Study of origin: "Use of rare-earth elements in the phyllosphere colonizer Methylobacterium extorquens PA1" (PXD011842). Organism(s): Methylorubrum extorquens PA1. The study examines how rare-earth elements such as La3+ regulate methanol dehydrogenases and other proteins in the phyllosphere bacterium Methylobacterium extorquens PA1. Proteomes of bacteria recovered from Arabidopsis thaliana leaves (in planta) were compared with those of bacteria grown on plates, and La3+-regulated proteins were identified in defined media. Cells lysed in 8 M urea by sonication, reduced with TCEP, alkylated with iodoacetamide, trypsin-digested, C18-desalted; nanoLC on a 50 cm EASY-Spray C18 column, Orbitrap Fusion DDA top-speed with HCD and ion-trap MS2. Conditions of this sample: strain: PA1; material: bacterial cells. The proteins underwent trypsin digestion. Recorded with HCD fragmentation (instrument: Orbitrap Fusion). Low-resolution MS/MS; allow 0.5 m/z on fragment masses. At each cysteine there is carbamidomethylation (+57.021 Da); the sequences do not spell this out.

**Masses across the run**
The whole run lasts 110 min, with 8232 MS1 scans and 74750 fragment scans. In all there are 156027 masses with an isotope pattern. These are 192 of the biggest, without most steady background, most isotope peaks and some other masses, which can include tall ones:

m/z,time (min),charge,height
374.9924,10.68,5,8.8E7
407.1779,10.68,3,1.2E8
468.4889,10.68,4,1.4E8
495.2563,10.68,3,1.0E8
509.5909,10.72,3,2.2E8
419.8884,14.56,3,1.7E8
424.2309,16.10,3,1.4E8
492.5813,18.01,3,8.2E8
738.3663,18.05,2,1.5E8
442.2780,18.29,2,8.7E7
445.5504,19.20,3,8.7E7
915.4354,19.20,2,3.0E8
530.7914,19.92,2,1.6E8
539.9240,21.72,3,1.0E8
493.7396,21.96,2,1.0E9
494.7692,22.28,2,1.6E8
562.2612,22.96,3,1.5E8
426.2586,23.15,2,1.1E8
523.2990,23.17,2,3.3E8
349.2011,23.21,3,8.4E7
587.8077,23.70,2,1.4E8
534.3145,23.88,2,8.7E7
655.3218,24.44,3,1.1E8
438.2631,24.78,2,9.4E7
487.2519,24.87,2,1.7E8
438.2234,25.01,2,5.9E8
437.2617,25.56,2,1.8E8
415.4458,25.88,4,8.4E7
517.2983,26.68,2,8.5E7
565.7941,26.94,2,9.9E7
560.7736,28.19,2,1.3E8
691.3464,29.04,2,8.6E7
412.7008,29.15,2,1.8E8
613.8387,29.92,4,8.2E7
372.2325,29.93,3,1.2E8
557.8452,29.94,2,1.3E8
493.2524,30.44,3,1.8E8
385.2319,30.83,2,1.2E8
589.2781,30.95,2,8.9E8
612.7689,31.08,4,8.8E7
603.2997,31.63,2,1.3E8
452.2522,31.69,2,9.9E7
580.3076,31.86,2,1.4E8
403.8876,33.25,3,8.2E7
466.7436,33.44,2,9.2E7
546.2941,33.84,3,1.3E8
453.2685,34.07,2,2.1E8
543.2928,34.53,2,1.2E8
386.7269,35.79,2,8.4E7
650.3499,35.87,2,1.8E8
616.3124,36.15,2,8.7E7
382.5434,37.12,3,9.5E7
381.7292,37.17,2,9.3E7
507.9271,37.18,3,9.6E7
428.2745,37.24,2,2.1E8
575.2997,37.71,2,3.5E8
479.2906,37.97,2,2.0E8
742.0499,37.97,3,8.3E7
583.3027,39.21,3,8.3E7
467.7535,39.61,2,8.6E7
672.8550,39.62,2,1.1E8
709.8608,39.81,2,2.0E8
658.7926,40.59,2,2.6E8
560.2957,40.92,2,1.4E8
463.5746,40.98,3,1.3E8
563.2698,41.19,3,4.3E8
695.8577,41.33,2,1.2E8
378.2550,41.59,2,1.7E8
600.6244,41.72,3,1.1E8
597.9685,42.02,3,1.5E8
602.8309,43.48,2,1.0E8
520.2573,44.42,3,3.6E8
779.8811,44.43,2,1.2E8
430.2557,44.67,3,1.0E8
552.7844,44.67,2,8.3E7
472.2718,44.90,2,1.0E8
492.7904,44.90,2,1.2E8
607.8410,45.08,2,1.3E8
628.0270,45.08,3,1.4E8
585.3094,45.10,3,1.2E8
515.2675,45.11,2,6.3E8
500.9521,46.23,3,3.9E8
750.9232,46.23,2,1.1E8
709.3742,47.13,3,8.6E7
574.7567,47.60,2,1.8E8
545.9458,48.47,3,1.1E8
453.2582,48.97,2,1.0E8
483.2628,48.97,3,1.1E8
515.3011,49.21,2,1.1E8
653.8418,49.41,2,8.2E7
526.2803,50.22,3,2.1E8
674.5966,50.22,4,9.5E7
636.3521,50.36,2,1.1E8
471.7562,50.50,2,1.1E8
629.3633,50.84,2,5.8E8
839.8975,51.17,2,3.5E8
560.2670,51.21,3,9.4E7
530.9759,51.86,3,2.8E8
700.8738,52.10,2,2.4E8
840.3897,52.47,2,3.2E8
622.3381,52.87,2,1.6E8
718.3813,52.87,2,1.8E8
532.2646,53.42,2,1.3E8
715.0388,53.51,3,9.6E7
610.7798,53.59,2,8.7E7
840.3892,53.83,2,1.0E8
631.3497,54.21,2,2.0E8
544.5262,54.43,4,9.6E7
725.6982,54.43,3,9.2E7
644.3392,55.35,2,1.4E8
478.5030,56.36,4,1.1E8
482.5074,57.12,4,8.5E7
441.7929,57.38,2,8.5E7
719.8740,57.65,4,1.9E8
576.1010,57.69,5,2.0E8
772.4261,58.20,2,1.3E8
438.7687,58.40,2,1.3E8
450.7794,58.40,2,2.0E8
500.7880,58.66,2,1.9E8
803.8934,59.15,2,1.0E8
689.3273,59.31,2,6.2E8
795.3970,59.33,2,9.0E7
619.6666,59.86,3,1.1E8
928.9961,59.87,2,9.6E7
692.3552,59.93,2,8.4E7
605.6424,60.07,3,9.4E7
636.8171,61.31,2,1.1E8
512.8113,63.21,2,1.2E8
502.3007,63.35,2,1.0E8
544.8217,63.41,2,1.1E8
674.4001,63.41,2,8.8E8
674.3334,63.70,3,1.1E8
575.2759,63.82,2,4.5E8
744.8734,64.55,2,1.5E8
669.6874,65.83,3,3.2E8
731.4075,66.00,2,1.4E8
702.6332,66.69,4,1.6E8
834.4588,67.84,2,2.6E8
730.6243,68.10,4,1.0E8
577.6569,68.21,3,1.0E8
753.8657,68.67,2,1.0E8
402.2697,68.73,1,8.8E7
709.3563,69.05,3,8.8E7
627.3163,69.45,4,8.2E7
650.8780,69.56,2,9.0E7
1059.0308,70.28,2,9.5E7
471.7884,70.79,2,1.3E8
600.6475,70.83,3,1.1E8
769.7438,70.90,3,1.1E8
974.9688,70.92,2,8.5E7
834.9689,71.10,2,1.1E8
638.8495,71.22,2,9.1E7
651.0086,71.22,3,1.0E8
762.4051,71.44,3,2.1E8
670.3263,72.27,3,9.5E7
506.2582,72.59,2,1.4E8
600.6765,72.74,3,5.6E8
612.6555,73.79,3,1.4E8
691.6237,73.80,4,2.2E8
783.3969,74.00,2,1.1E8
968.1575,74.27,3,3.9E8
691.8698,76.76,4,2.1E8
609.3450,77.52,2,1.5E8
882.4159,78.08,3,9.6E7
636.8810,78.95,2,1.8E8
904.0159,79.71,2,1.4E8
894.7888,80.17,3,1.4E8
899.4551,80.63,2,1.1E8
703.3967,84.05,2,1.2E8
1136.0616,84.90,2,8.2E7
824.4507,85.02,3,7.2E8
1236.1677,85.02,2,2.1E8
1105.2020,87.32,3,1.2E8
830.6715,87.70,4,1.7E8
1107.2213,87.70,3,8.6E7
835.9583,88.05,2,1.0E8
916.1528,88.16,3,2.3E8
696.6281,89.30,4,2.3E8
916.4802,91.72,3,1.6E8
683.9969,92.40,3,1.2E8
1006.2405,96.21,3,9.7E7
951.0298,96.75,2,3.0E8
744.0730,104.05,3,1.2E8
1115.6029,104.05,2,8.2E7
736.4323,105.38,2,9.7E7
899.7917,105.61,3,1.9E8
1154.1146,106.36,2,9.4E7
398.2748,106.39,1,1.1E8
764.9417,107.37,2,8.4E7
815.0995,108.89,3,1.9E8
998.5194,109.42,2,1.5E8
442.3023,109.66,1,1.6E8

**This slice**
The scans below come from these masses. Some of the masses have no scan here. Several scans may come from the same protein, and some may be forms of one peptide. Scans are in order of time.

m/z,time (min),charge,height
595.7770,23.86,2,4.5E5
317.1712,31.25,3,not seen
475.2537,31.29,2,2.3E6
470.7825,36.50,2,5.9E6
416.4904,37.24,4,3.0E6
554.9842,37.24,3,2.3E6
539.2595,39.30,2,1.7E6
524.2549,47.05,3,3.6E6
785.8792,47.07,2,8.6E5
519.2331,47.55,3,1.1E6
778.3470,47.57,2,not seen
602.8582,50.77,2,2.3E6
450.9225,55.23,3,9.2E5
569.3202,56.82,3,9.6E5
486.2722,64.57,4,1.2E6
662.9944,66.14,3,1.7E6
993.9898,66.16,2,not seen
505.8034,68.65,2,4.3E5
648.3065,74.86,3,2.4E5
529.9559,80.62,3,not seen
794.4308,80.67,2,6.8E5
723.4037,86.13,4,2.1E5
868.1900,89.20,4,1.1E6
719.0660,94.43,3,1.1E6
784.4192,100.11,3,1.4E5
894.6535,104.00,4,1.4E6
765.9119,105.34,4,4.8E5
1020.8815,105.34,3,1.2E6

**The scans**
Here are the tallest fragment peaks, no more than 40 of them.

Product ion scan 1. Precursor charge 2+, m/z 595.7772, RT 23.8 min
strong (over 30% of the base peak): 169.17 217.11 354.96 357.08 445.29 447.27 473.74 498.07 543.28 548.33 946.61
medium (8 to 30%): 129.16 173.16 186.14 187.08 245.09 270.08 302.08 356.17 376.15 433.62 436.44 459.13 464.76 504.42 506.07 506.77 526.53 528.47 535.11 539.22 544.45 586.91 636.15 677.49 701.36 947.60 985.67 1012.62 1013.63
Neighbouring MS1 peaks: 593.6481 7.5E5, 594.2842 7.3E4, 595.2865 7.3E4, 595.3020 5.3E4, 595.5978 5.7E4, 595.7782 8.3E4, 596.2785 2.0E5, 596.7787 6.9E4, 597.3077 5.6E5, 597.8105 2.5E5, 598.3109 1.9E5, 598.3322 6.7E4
Putative IDs:
1. IMGPDETASNR, probability 99%
Identified fragments: 217.11 (a2) | 245.09 (b2) | 302.08 (b3) | 376.15 (y3) | 445.29 (y8^2+) | 447.27 (y4) | 473.74 (y9^2+) | 539.22 (y10^2+) | 548.33 (y5) | 586.91 (precursor-H2O^2+) | 677.49 (y6) | 946.61 (y9) | 947.60 (y9 iso1)

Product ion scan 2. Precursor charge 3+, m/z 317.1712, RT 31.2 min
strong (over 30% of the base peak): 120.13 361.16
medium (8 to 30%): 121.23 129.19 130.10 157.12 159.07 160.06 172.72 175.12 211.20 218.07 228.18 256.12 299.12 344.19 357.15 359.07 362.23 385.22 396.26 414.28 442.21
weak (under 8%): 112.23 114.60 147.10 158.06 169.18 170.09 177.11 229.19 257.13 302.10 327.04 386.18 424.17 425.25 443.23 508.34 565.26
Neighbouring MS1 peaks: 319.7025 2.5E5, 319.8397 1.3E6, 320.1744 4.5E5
Putative IDs:
1. RVEGFWR, probability 98%
Identified fragments: 120.13 (immonium F) | 157.12 (y1-H2O) | 159.07 (immonium W) | 175.12 (y1) | 228.18 (a2) | 256.12 (b2) | 344.19 (y2-NH3) | 357.15 (a3) | 361.16 (y2) | 362.23 (y2 iso1) | 385.22 (b3) | 386.18 (b3 iso1) | 424.17 (b4-H2O) | 442.21 (b4) | 443.23 (b4 iso1) | 508.34 (y3) | 565.26 (y4)

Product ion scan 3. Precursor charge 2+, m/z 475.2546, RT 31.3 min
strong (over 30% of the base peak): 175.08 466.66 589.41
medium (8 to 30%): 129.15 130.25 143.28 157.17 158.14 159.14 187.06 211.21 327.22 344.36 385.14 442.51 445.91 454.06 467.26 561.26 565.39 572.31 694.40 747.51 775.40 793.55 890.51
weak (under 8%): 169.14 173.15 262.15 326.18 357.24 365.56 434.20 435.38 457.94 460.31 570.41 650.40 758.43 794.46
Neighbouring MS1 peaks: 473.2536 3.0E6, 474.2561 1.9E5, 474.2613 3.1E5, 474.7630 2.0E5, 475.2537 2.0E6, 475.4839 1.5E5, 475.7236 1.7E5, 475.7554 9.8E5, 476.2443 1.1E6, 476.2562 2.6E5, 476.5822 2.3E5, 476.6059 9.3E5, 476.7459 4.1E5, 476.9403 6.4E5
The same neutral mass as scan 2, at another charge and at about the same time. Recurring here: scan 2's b3, b4, y1 and y4.
Putative IDs:
1. RVEGFWR, probability 99%
Identified fragments: 129.15 (a1) | 157.17 (y1-H2O) | 159.14 (immonium W) | 175.08 (y1) | 344.36 (y2-NH3) | 357.24 (a3) | 385.14 (b3) | 442.51 (b4) | 466.66 (precursor-H2O^2+) | 565.39 (y4) | 572.31 (b5-NH3) | 589.41 (b5) | 694.40 (y5) | 747.51 (a6) | 758.43 (b6-NH3) | 775.40 (b6) | 793.55 (y6) | 794.46 (y6 iso1)

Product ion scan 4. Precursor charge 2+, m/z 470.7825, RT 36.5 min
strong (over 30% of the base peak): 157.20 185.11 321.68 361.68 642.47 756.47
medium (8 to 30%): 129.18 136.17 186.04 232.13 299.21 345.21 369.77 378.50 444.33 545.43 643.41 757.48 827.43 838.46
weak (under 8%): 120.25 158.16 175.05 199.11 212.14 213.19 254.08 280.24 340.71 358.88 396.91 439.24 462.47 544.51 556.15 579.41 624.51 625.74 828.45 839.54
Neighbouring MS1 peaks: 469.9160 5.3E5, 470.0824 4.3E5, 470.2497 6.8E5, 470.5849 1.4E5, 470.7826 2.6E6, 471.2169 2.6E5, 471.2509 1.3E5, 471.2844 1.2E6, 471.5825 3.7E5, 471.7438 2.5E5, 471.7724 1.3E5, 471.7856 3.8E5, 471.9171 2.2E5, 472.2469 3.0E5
Putative IDs:
1. IANPTVLGR, probability 99%
Identified fragments: 157.20 (a2) | 175.05 (y1) | 185.11 (b2) | 232.13 (y2) | 299.21 (b3) | 321.68 (y6^2+) | 345.21 (y3) | 369.77 (y7-H2O^2+) | 444.33 (y4) | 545.43 (y5) | 579.41 (b6-NH3) | 624.51 (y6-H2O) | 642.47 (y6) | 643.41 (y6 iso1) | 756.47 (y7) | 757.48 (y7 iso1) | 827.43 (y8) | 828.45 (y8 iso1)

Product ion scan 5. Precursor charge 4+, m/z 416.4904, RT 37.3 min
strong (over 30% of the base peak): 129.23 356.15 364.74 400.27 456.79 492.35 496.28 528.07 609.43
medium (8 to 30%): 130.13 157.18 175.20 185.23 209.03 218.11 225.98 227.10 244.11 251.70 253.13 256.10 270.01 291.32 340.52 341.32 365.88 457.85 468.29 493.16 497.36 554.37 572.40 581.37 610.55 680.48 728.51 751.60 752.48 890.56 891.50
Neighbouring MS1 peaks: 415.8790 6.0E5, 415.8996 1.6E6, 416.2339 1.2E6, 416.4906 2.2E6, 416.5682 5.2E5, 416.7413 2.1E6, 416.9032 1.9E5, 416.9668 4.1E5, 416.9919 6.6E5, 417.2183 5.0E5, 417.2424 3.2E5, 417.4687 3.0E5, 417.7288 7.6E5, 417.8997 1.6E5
Putative IDs:
1. LRPELAALAPEGNRR, probability 99%
Identified fragments: 157.18 (y1-H2O) | 175.20 (y1) | 251.70 (y4^2+) | 253.13 (b2-NH3) | 364.74 (y6^2+) | 400.27 (y7^2+) | 456.79 (y8^2+) | 468.29 (b9^2+ or a4) | 492.35 (y9^2+) | 496.28 (b4) | 497.36 (b4 iso1) | 528.07 (y10^2+) | 572.40 (b11-H2O^2+) | 581.37 (b11^2+) | 609.43 (b5) | 610.55 (b5 iso1) | 680.48 (b6) | 728.51 (y6) | 751.60 (b7)

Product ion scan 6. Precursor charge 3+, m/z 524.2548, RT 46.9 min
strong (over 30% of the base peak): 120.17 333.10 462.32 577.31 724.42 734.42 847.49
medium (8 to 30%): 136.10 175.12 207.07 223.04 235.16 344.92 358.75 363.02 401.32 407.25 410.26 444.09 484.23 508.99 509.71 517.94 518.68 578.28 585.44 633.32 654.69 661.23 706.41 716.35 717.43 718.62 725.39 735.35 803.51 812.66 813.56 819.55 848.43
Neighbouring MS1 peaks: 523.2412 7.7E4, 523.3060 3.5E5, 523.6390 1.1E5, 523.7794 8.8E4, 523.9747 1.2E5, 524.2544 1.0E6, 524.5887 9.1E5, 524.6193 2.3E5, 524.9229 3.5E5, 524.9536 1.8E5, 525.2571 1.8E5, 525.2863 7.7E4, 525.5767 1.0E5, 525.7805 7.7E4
Putative IDs:
1. SYRPETLFDETGR, probability 99%
Identified fragments: 120.17 (immonium F) | 136.10 (immonium Y) | 175.12 (y1) | 333.10 (y3) | 358.75 (b6-H2O^2+) | 363.02 (y6^2+) | 407.25 (b3) | 410.26 (y7-H2O^2+) | 462.32 (y4) | 577.31 (y5) | 578.28 (y5 iso1) | 633.32 (b5) | 661.23 (y11^2+ or b11-H2O^2+) | 706.41 (y6-H2O or a6) | 716.35 (b6-H2O) | 717.43 (b6-H2O iso1) | 724.42 (y6) | 725.39 (y6 iso1) | 734.42 (b6) | 735.35 (b6 iso1) | 847.49 (b7) | 848.43 (b7 iso1)

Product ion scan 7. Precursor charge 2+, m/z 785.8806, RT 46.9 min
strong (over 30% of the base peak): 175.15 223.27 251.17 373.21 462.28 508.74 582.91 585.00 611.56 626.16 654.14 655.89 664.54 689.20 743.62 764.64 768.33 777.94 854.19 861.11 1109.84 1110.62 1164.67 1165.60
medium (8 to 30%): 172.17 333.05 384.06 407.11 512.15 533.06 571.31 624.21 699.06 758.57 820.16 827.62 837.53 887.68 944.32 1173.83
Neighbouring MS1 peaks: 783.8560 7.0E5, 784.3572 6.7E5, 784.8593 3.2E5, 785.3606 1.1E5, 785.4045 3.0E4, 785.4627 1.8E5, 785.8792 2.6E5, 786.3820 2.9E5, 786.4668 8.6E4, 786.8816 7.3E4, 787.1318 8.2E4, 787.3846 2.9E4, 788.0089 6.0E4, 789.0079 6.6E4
The same neutral mass as scan 6, in a different charge state and at about the same time. Recurring here: scan 6's b3, y1, y3 and y4.
Putative IDs:
1. SYRPETLFDETGR, probability 99%
Identified fragments: 175.15 (y1) | 223.27 (a2) | 251.17 (b2) | 333.05 (y3) | 407.11 (b3) | 462.28 (y4) | 582.91 (y10^2+) | 699.06 (b12^2+) | 837.53 (y7) | 1164.67 (y10) | 1165.60 (y10 iso1)

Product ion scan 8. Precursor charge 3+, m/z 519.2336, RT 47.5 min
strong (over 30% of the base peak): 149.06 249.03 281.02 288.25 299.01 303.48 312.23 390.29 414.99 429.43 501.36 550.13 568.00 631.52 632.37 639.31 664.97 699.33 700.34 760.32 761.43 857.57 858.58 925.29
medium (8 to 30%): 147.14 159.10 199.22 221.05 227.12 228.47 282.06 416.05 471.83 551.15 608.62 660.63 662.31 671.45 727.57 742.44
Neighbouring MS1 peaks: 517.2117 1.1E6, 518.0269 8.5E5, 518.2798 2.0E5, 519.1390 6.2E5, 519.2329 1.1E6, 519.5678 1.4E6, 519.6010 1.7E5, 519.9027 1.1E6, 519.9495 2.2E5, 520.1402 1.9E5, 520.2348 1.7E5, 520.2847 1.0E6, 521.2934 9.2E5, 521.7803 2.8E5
Putative IDs:
1. EHGEDMPEIQGWK, probability 99%
Identified fragments: 147.14 (y1) | 159.10 (immonium W) | 227.12 (b4^2+) | 390.29 (y3) | 429.43 (y7^2+) | 631.52 (y5) | 699.33 (b6) | 700.34 (b6 iso1) | 742.44 (y6-H2O) | 760.32 (y6) | 857.57 (y7) | 858.58 (y7 iso1) | 925.29 (b8)

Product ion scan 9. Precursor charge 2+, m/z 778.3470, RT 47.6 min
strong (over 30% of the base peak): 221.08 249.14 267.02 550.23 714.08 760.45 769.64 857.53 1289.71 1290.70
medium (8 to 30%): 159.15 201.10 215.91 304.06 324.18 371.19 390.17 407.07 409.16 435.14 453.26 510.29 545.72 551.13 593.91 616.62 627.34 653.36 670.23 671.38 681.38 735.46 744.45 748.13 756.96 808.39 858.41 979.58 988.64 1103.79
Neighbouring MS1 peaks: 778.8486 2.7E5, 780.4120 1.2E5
Same neutral mass as scan 8, in a different charge state and at about the same time. Shared peaks include that scan's y3, y6 and y7.
Putative IDs:
1. EHGEDMPEIQGWK, probability 99%
Identified fragments: 159.15 (immonium W) | 249.14 (b2-H2O) | 267.02 (b2) | 324.18 (b3) | 390.17 (y3) | 435.14 (b4-H2O) | 453.26 (b4) | 550.23 (b5-H2O) | 551.13 (b5-H2O iso1) | 681.38 (b6-H2O) | 714.08 (y12^2+) | 760.45 (y6) | 769.64 (precursor-H2O^2+) | 857.53 (y7) | 858.41 (y7 iso1) | 988.64 (y8) | 1289.71 (y11) | 1290.70 (y11 iso1)

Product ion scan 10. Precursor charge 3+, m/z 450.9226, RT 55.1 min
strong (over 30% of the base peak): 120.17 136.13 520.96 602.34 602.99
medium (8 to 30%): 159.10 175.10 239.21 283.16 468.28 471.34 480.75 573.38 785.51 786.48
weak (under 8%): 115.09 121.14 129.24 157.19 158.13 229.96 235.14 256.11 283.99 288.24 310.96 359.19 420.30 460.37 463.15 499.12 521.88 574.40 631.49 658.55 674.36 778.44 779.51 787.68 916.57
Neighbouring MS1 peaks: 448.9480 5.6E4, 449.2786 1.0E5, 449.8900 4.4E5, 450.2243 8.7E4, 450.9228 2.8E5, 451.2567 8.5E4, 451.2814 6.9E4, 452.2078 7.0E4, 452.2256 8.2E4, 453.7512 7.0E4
Putative IDs:
1. FYVRPDLTAIR, probability 99%
Identified fragments: 120.17 (immonium F) | 136.13 (immonium Y) | 157.19 (y1-H2O) | 175.10 (y1) | 283.16 (a2) | 288.24 (y2) | 359.19 (y3) | 460.37 (y4) | 471.34 (y8^2+) | 520.96 (y9^2+) | 573.38 (y5) | 602.34 (y10^2+) | 778.44 (b6) | 785.51 (y7) | 786.48 (y7 iso1)

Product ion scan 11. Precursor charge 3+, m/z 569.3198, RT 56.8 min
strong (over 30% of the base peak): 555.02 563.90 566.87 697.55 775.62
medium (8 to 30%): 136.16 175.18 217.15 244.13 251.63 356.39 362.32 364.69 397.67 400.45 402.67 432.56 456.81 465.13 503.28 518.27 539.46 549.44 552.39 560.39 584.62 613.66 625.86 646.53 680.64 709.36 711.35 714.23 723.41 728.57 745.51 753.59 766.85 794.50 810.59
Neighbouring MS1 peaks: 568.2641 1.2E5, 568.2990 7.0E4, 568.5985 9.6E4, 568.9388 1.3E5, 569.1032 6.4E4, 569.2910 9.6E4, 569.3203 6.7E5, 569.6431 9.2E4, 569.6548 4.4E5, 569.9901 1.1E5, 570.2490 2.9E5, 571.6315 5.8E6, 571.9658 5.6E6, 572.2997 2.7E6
Compared with scan 5, the neutral mass is about 43.01 Da heavier. The peaks in common include that scan's y1, y6, y7^2+ and y8^2+. Moved by the same mass: that scan's b4 to 539.46, b6 to 723.41, b7 to 794.50.
Putative IDs:
1. [+43.0058]-LRPELAALAPEGNRR, probability 75%
Identified fragments: 175.18 (y1) | 362.32 (b6^2+) | 397.67 (b7^2+) | 400.45 (y7^2+) | 456.81 (y8^2+) | 539.46 (b4) | 584.62 (y11^2+) | 697.55 (y13^2+) | 711.35 (y6-NH3) | 723.41 (b6) | 728.57 (y6) | 775.62 (y14^2+) | 794.50 (b7)

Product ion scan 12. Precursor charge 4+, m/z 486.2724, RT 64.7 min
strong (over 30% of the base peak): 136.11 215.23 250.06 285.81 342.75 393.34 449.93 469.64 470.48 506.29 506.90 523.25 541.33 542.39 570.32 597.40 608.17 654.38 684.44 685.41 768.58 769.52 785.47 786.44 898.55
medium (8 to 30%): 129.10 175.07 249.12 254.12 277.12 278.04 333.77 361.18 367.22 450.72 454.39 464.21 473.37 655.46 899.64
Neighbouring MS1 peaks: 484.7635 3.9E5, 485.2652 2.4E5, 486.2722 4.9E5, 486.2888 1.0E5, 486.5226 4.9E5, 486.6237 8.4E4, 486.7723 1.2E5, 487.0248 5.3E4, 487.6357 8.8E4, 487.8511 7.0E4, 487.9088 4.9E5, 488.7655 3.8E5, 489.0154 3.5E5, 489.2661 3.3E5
Putative IDs:
1. RPISSLNYLLTSHVWR, probability 99%
Identified fragments: 129.10 (a1) | 136.11 (immonium Y) | 175.07 (y1) | 254.12 (b2) | 342.75 (y5^2+) | 361.18 (y2) | 367.22 (b3) | 393.34 (y6^2+) | 449.93 (y7^2+) | 454.39 (b4) | 506.29 (y8^2+) | 541.33 (b5) | 542.39 (b5 iso1) | 597.40 (y4) | 654.38 (b6) | 684.44 (y5) | 768.58 (b7) | 785.47 (y6) | 786.44 (y6 iso1) | 898.55 (y7)

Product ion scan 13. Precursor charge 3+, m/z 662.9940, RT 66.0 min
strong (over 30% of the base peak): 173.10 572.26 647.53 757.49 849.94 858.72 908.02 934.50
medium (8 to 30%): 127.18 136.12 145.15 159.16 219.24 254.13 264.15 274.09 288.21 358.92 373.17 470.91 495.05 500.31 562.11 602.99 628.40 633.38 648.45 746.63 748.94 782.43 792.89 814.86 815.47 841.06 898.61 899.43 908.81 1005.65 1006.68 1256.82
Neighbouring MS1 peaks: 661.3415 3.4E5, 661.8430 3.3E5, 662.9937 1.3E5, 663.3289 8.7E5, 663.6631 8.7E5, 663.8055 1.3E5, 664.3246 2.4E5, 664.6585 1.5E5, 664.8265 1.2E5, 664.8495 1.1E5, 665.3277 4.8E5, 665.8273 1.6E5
Putative IDs:
1. ATVSDWANHASTVFPEVR, probability 99%
Identified fragments: 145.15 (a2) | 159.16 (immonium W) | 173.10 (b2) | 254.13 (b3-H2O) | 274.09 (y2) | 500.31 (y4) | 562.11 (b11-H2O^2+ or b11-NH3^2+) | 572.26 (y10^2+) | 647.53 (y5) | 648.45 (y5 iso1) | 746.63 (y6) | 757.49 (y13^2+) | 792.89 (b15^2+) | 814.86 (y14^2+) | 858.72 (y15^2+) | 908.02 (y16^2+) | 934.50 (y8) | 1005.65 (y9) | 1006.68 (y9 iso1) | 1256.82 (y11)

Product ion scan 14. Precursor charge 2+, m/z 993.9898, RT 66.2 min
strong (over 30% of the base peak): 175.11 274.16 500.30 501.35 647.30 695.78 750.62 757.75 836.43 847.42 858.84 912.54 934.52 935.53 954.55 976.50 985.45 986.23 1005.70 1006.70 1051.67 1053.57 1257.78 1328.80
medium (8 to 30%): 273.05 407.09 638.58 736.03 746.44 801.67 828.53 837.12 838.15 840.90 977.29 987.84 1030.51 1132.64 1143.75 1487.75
Same neutral mass as scan 13, at another charge and at about the same time. The peaks in common include that scan's y2, y4, y5, y6, y8, y9, y13^2+ and y15^2+.
Putative IDs:
1. ATVSDWANHASTVFPEVR, probability 99%
Identified fragments: 175.11 (y1) | 274.16 (y2) | 500.30 (y4) | 647.30 (y5) | 746.44 (y6) | 757.75 (y13^2+) | 847.42 (y7) | 858.84 (y15^2+) | 934.52 (y8) | 985.45 (precursor-H2O^2+) | 1005.70 (y9) | 1053.57 (b10) | 1487.75 (b14)

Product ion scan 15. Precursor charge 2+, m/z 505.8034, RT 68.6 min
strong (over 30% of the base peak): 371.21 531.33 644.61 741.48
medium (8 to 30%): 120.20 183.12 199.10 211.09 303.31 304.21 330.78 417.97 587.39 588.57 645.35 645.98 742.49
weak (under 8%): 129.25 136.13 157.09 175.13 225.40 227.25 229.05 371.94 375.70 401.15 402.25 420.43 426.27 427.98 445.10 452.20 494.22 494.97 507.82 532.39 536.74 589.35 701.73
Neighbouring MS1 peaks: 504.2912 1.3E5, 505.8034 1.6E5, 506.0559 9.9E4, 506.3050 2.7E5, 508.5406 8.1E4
Putative IDs:
1. VGIPLLDAGR, probability 99%
Identified fragments: 129.25 (a2) | 175.13 (y1) | 303.31 (y3) | 371.21 (y7^2+) | 401.15 (y4-NH3) | 417.97 (y4) | 427.98 (y8^2+) | 531.33 (y5) | 532.39 (y5 iso1) | 644.61 (y6) | 741.48 (y7) | 742.49 (y7 iso1)

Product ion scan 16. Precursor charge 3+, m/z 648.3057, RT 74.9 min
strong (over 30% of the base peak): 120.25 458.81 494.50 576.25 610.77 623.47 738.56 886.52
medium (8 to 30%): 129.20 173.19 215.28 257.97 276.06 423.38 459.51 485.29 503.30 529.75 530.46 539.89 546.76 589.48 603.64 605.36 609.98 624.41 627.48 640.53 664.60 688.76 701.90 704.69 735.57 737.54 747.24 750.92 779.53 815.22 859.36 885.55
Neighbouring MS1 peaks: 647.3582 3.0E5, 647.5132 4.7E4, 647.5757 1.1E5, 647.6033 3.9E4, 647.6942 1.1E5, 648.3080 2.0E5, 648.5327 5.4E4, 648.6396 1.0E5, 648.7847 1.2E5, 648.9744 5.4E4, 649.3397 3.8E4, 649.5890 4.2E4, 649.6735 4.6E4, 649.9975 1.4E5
Putative IDs:
1. [+43.0058]-DHPHGLTDAAFDSLFTR, probability 55%
Identified fragments: 120.25 (immonium F) | 423.38 (y3) | 458.81 (b8^2+) | 485.29 (b9-H2O^2+) | 494.50 (b9^2+) | 529.75 (b10^2+) | 603.64 (b11^2+) | 623.47 (y5) | 624.41 (y5 iso1) | 704.69 (b13^2+) | 738.56 (y6) | 885.55 (y7)

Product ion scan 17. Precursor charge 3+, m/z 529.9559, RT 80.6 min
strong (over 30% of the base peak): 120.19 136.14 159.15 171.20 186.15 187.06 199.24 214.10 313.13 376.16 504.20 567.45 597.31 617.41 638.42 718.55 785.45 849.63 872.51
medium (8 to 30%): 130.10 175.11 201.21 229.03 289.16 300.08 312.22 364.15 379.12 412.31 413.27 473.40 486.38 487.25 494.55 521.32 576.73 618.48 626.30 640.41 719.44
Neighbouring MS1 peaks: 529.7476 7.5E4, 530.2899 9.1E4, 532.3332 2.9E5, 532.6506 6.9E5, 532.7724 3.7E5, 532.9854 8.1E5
Putative IDs:
1. VVNVVDLMTLQSNR, probability 99%
Identified fragments: 171.20 (a2) | 175.11 (y1) | 199.24 (b2) | 289.16 (y2) | 313.13 (b3) | 376.16 (y3) | 412.31 (b4) | 486.38 (b9^2+ or y4-H2O) | 487.25 (y4-NH3) | 504.20 (y4) | 617.41 (y5) | 618.48 (y5 iso1) | 626.30 (b6) | 638.42 (y11^2+) | 718.55 (y6) | 719.44 (y6 iso1) | 849.63 (y7)

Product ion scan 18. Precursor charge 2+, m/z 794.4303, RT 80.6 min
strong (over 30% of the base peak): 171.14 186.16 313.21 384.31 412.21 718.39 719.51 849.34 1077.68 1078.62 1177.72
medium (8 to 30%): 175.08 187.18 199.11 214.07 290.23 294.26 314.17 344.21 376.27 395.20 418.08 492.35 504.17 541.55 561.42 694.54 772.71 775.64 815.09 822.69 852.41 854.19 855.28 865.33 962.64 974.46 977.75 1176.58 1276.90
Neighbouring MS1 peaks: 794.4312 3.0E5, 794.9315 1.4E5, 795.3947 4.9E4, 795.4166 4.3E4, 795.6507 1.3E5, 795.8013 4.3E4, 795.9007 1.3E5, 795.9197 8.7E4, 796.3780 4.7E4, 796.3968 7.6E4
The same neutral mass as scan 17, in a different charge state and at about the same time. The peaks in common include scan 17's b2, b3, b4, y1, y3, y4, y6 and y7.
Putative IDs:
1. VVNVVDLMTLQSNR, probability 99%
Identified fragments: 171.14 (a2) | 175.08 (y1) | 199.11 (b2) | 313.21 (b3) | 376.27 (y3) | 384.31 (a4) | 395.20 (b4-NH3) | 412.21 (b4) | 504.17 (y4) | 718.39 (y6) | 849.34 (y7) | 852.41 (b8-H2O) | 962.64 (y8) | 1077.68 (y9) | 1078.62 (y9 iso1) | 1176.58 (y10)

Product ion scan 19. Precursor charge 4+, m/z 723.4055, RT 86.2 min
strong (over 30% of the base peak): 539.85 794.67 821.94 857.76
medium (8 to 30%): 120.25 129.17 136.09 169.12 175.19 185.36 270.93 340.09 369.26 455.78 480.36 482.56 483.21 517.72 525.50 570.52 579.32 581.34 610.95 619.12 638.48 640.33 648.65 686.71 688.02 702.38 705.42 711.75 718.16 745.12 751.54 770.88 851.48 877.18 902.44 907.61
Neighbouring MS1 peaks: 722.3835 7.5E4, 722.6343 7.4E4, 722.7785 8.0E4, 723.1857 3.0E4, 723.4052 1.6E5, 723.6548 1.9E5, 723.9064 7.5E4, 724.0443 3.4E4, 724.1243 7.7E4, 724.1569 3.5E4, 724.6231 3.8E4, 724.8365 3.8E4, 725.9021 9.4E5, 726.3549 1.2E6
Putative IDs:
1. KSPLVLLDDPVPLEKVEPGDAVVAFSR, probability 90%
Identified fragments: 120.25 (immonium F) | 175.19 (y1) | 480.36 (y4) | 525.50 (b5) | 539.85 (b10^2+ or y15^3+) | 579.32 (y5) | 638.48 (b6) | 688.02 (y13^2+) | 751.54 (b7) | 857.76 (y16^2+)

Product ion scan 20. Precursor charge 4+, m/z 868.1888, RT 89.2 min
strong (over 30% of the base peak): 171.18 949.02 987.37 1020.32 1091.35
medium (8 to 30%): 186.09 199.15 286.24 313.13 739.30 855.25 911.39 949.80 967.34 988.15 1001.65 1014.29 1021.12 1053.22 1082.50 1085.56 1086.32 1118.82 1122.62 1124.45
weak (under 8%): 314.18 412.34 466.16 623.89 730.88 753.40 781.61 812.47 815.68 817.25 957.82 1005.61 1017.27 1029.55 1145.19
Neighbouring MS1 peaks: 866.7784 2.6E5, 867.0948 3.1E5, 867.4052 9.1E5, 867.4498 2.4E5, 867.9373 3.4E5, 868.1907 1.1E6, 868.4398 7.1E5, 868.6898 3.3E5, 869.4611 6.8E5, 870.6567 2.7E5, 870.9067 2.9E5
Putative IDs:
1. VVNVVDLMTLQSNRDHPHGLTDAAFDSLFTR via the M+1 peak, probability 90%
Identified fragments: 171.18 (a2) | 199.15 (b2) | 313.13 (b3) | 412.34 (b4) | 739.30 (b7) | 911.39 (b16^2+ or b25^3+) | 1053.22 (y28^3+) | 1085.56 (y19^2+) | 1091.35 (y29^3+) | 1124.45 (y10-H2O)

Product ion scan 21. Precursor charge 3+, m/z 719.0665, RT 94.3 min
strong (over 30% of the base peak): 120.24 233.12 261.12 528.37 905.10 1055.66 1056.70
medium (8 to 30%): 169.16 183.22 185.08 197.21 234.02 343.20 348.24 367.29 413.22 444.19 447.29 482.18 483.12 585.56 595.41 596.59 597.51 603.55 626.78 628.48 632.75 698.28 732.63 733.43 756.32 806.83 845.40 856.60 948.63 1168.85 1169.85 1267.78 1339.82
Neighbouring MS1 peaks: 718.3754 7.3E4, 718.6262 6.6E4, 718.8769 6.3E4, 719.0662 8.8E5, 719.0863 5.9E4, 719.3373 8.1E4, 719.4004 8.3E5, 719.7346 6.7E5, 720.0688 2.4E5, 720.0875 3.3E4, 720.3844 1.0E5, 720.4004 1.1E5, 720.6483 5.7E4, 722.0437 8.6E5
Putative IDs:
1. FLSPVTDGAVLPILHLN[+0.9840]GYK, probability 98%
Identified fragments: 120.24 (immonium F) | 233.12 (a2) | 261.12 (b2) | 348.24 (b3) | 367.29 (y3) | 447.29 (y12^3+) | 482.18 (y4) | 528.37 (y9^2+) | 595.41 (y5) | 603.55 (y17^3+) | 632.75 (y18^3+) | 698.28 (y13^2+) | 756.32 (y14^2+) | 806.83 (y15^2+) | 845.40 (y7) | 1055.66 (y9) | 1056.70 (y9 iso1) | 1168.85 (y10) | 1267.78 (y11)

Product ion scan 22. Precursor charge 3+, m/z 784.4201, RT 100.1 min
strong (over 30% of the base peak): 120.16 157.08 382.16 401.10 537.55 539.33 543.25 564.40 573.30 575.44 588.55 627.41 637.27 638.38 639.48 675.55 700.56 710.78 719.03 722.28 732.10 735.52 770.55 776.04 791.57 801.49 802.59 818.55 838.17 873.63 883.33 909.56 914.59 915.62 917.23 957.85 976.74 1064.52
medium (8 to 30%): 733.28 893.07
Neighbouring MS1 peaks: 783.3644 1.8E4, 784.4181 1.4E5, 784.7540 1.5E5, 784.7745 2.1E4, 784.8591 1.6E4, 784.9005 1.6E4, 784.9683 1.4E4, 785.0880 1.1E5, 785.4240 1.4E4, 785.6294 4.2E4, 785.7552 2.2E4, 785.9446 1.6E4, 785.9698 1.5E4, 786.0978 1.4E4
Putative IDs:
1. [+43.0058]-LLGHWGTTPGLNFIYVHLNR, probability 35%
Identified fragments: 120.16 (immonium F) | 157.08 (b1 or y1-H2O) | 539.33 (y4) | 588.55 (y9^2+ or b11^2+) | 638.38 (y5) | 722.28 (y12^2+) | 776.04 (b14^2+) | 801.49 (y6) | 909.56 (b8) | 914.59 (y7) | 915.62 (y7 iso1)

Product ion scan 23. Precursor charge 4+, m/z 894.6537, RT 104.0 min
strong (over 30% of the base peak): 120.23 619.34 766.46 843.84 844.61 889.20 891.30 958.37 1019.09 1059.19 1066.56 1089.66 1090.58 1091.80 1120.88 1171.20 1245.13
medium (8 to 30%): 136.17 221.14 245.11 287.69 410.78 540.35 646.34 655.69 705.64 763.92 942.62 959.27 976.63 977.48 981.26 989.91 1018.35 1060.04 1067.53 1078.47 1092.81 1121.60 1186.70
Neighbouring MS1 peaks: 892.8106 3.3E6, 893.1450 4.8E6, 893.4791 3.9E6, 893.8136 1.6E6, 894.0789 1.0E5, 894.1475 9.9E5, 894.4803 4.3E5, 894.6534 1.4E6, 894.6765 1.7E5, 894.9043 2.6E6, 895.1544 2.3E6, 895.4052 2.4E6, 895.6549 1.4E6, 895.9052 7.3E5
Putative IDs:
1. MRDDELESLFTGFGYEPFFVEGDQPEPMHR, probability 90%
Identified fragments: 120.23 (immonium F) | 136.17 (immonium Y) | 540.35 (y4) | 766.46 (y6) | 976.63 (b8) | 989.91 (y16^2+) | 1018.35 (y17^2+) | 1066.56 (y9) | 1067.53 (y9 iso1) | 1089.66 (b9)

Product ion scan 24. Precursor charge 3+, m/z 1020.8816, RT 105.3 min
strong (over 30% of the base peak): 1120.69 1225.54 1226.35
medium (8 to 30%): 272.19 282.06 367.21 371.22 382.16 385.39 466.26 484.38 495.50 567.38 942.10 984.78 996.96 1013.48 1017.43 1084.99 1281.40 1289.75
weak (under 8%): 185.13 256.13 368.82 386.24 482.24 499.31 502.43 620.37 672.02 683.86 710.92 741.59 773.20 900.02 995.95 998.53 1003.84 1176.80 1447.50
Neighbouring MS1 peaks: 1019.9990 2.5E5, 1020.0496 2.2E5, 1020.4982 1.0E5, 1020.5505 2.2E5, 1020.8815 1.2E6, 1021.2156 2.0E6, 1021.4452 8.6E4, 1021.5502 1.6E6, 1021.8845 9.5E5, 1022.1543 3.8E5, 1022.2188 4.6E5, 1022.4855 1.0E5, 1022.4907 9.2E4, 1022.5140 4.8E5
Putative IDs:
1. VSLALQPIATALFANSPFTDGRPNGFLSR, probability 90%
Identified fragments: 272.19 (a3) | 371.22 (b4) | 466.26 (b5-H2O) | 484.38 (b5) | 502.43 (y9^2+) | 942.10 (y17^2+) | 998.53 (y18^2+) | 1003.84 (y9) | 1084.99 (y20^2+) | 1176.80 (y22^2+) | 1225.54 (y23^2+)

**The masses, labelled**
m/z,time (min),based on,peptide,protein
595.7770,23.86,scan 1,IMGPDETASNR,Probable phosphoketolase (B7L1P3)
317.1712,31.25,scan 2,RVEGFWR,Probable phosphoketolase (B7L1P3)
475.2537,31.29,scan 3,RVEGFWR,Probable phosphoketolase (B7L1P3)
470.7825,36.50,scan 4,IANPTVLGR,Probable phosphoketolase (B7L1P3)
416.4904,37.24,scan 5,LRPELAALAPEGNRR,Probable phosphoketolase (B7L1P3)
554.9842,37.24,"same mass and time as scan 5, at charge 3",LRPELAALAPEGNRR,Probable phosphoketolase (B7L1P3)
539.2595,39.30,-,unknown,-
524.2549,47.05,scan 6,SYRPETLFDETGR,Probable phosphoketolase (B7L1P3)
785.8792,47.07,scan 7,SYRPETLFDETGR,Probable phosphoketolase (B7L1P3)
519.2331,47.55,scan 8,EHGEDMPEIQGWK,Probable phosphoketolase (B7L1P3)
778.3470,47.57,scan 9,EHGEDMPEIQGWK,Probable phosphoketolase (B7L1P3)
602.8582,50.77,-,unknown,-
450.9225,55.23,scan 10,FYVRPDLTAIR,Helicase (A0AAX3WJJ2)
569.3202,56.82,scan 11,[+43.0058]-LRPELAALAPEGNRR (uncertain),"Probable phosphoketolase (B7L1P3), if the peptide is right"
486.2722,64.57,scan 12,RPISSLNYLLTSHVWR,Probable phosphoketolase (B7L1P3)
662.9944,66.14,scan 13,ATVSDWANHASTVFPEVR,Glutamate--cysteine ligase (A0AAX3WH24)
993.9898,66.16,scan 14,ATVSDWANHASTVFPEVR,Glutamate--cysteine ligase (A0AAX3WH24)
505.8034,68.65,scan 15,VGIPLLDAGR,Helicase (A0AAX3WJJ2)
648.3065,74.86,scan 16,[+43.0058]-DHPHGLTDAAFDSLFTR (uncertain),"Probable phosphoketolase (B7L1P3), if the peptide is right"
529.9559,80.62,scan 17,VVNVVDLMTLQSNR,Probable phosphoketolase (B7L1P3)
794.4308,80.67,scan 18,VVNVVDLMTLQSNR,Probable phosphoketolase (B7L1P3)
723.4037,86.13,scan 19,KSPLVLLDDPVPLEKVEPGDAVVAFSR,Helicase (A0AAX3WJJ2)
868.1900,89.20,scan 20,VVNVVDLMTLQSNRDHPHGLTDAAFDSLFTR via the M+1 peak,Probable phosphoketolase (B7L1P3)
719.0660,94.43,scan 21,FLSPVTDGAVLPILHLN[+0.9840]GYK,Probable phosphoketolase (B7L1P3)
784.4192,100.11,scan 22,[+43.0058]-LLGHWGTTPGLNFIYVHLNR (only a guess),"Probable phosphoketolase (B7L1P3), if the peptide is right"
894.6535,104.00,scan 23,MRDDELESLFTGFGYEPFFVEGDQPEPMHR,Probable phosphoketolase (B7L1P3)
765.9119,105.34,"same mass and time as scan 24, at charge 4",VSLALQPIATALFANSPFTDGRPNGFLSR,Glutamate--cysteine ligase (A0AAX3WH24)
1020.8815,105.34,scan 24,VSLALQPIATALFANSPFTDGRPNGFLSR,Glutamate--cysteine ligase (A0AAX3WH24)

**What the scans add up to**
- Scans 1, 2, 3, 4, 5, 6, 7, 8, 9, 12, 17, 18, 20, 21 and 23: 11 peptides of Probable phosphoketolase (Mchl_0502, B7L1P3, Methylorubrum extorquens). These scans cover residues 200-258, 311-317, 342-369, 430-440, 525-540, 665-695 and 786-798 of its 811 residues. Scans 11, 16 and 22 may belong here too.
- Scans 10, 15 and 19: 3 peptides of Helicase (KEC54_04010, A0AAX3WJJ2, Methylorubrum extorquens). These scans cover residues 94-103, 388-414 and 543-553 of its 714 residues.
- Scans 13, 14 and 24: 2 peptides of Glutamate--cysteine ligase (KEC54_04505, A0AAX3WH24, Methylorubrum extorquens). These scans cover residues 199-227 and 298-315 of its 456 residues.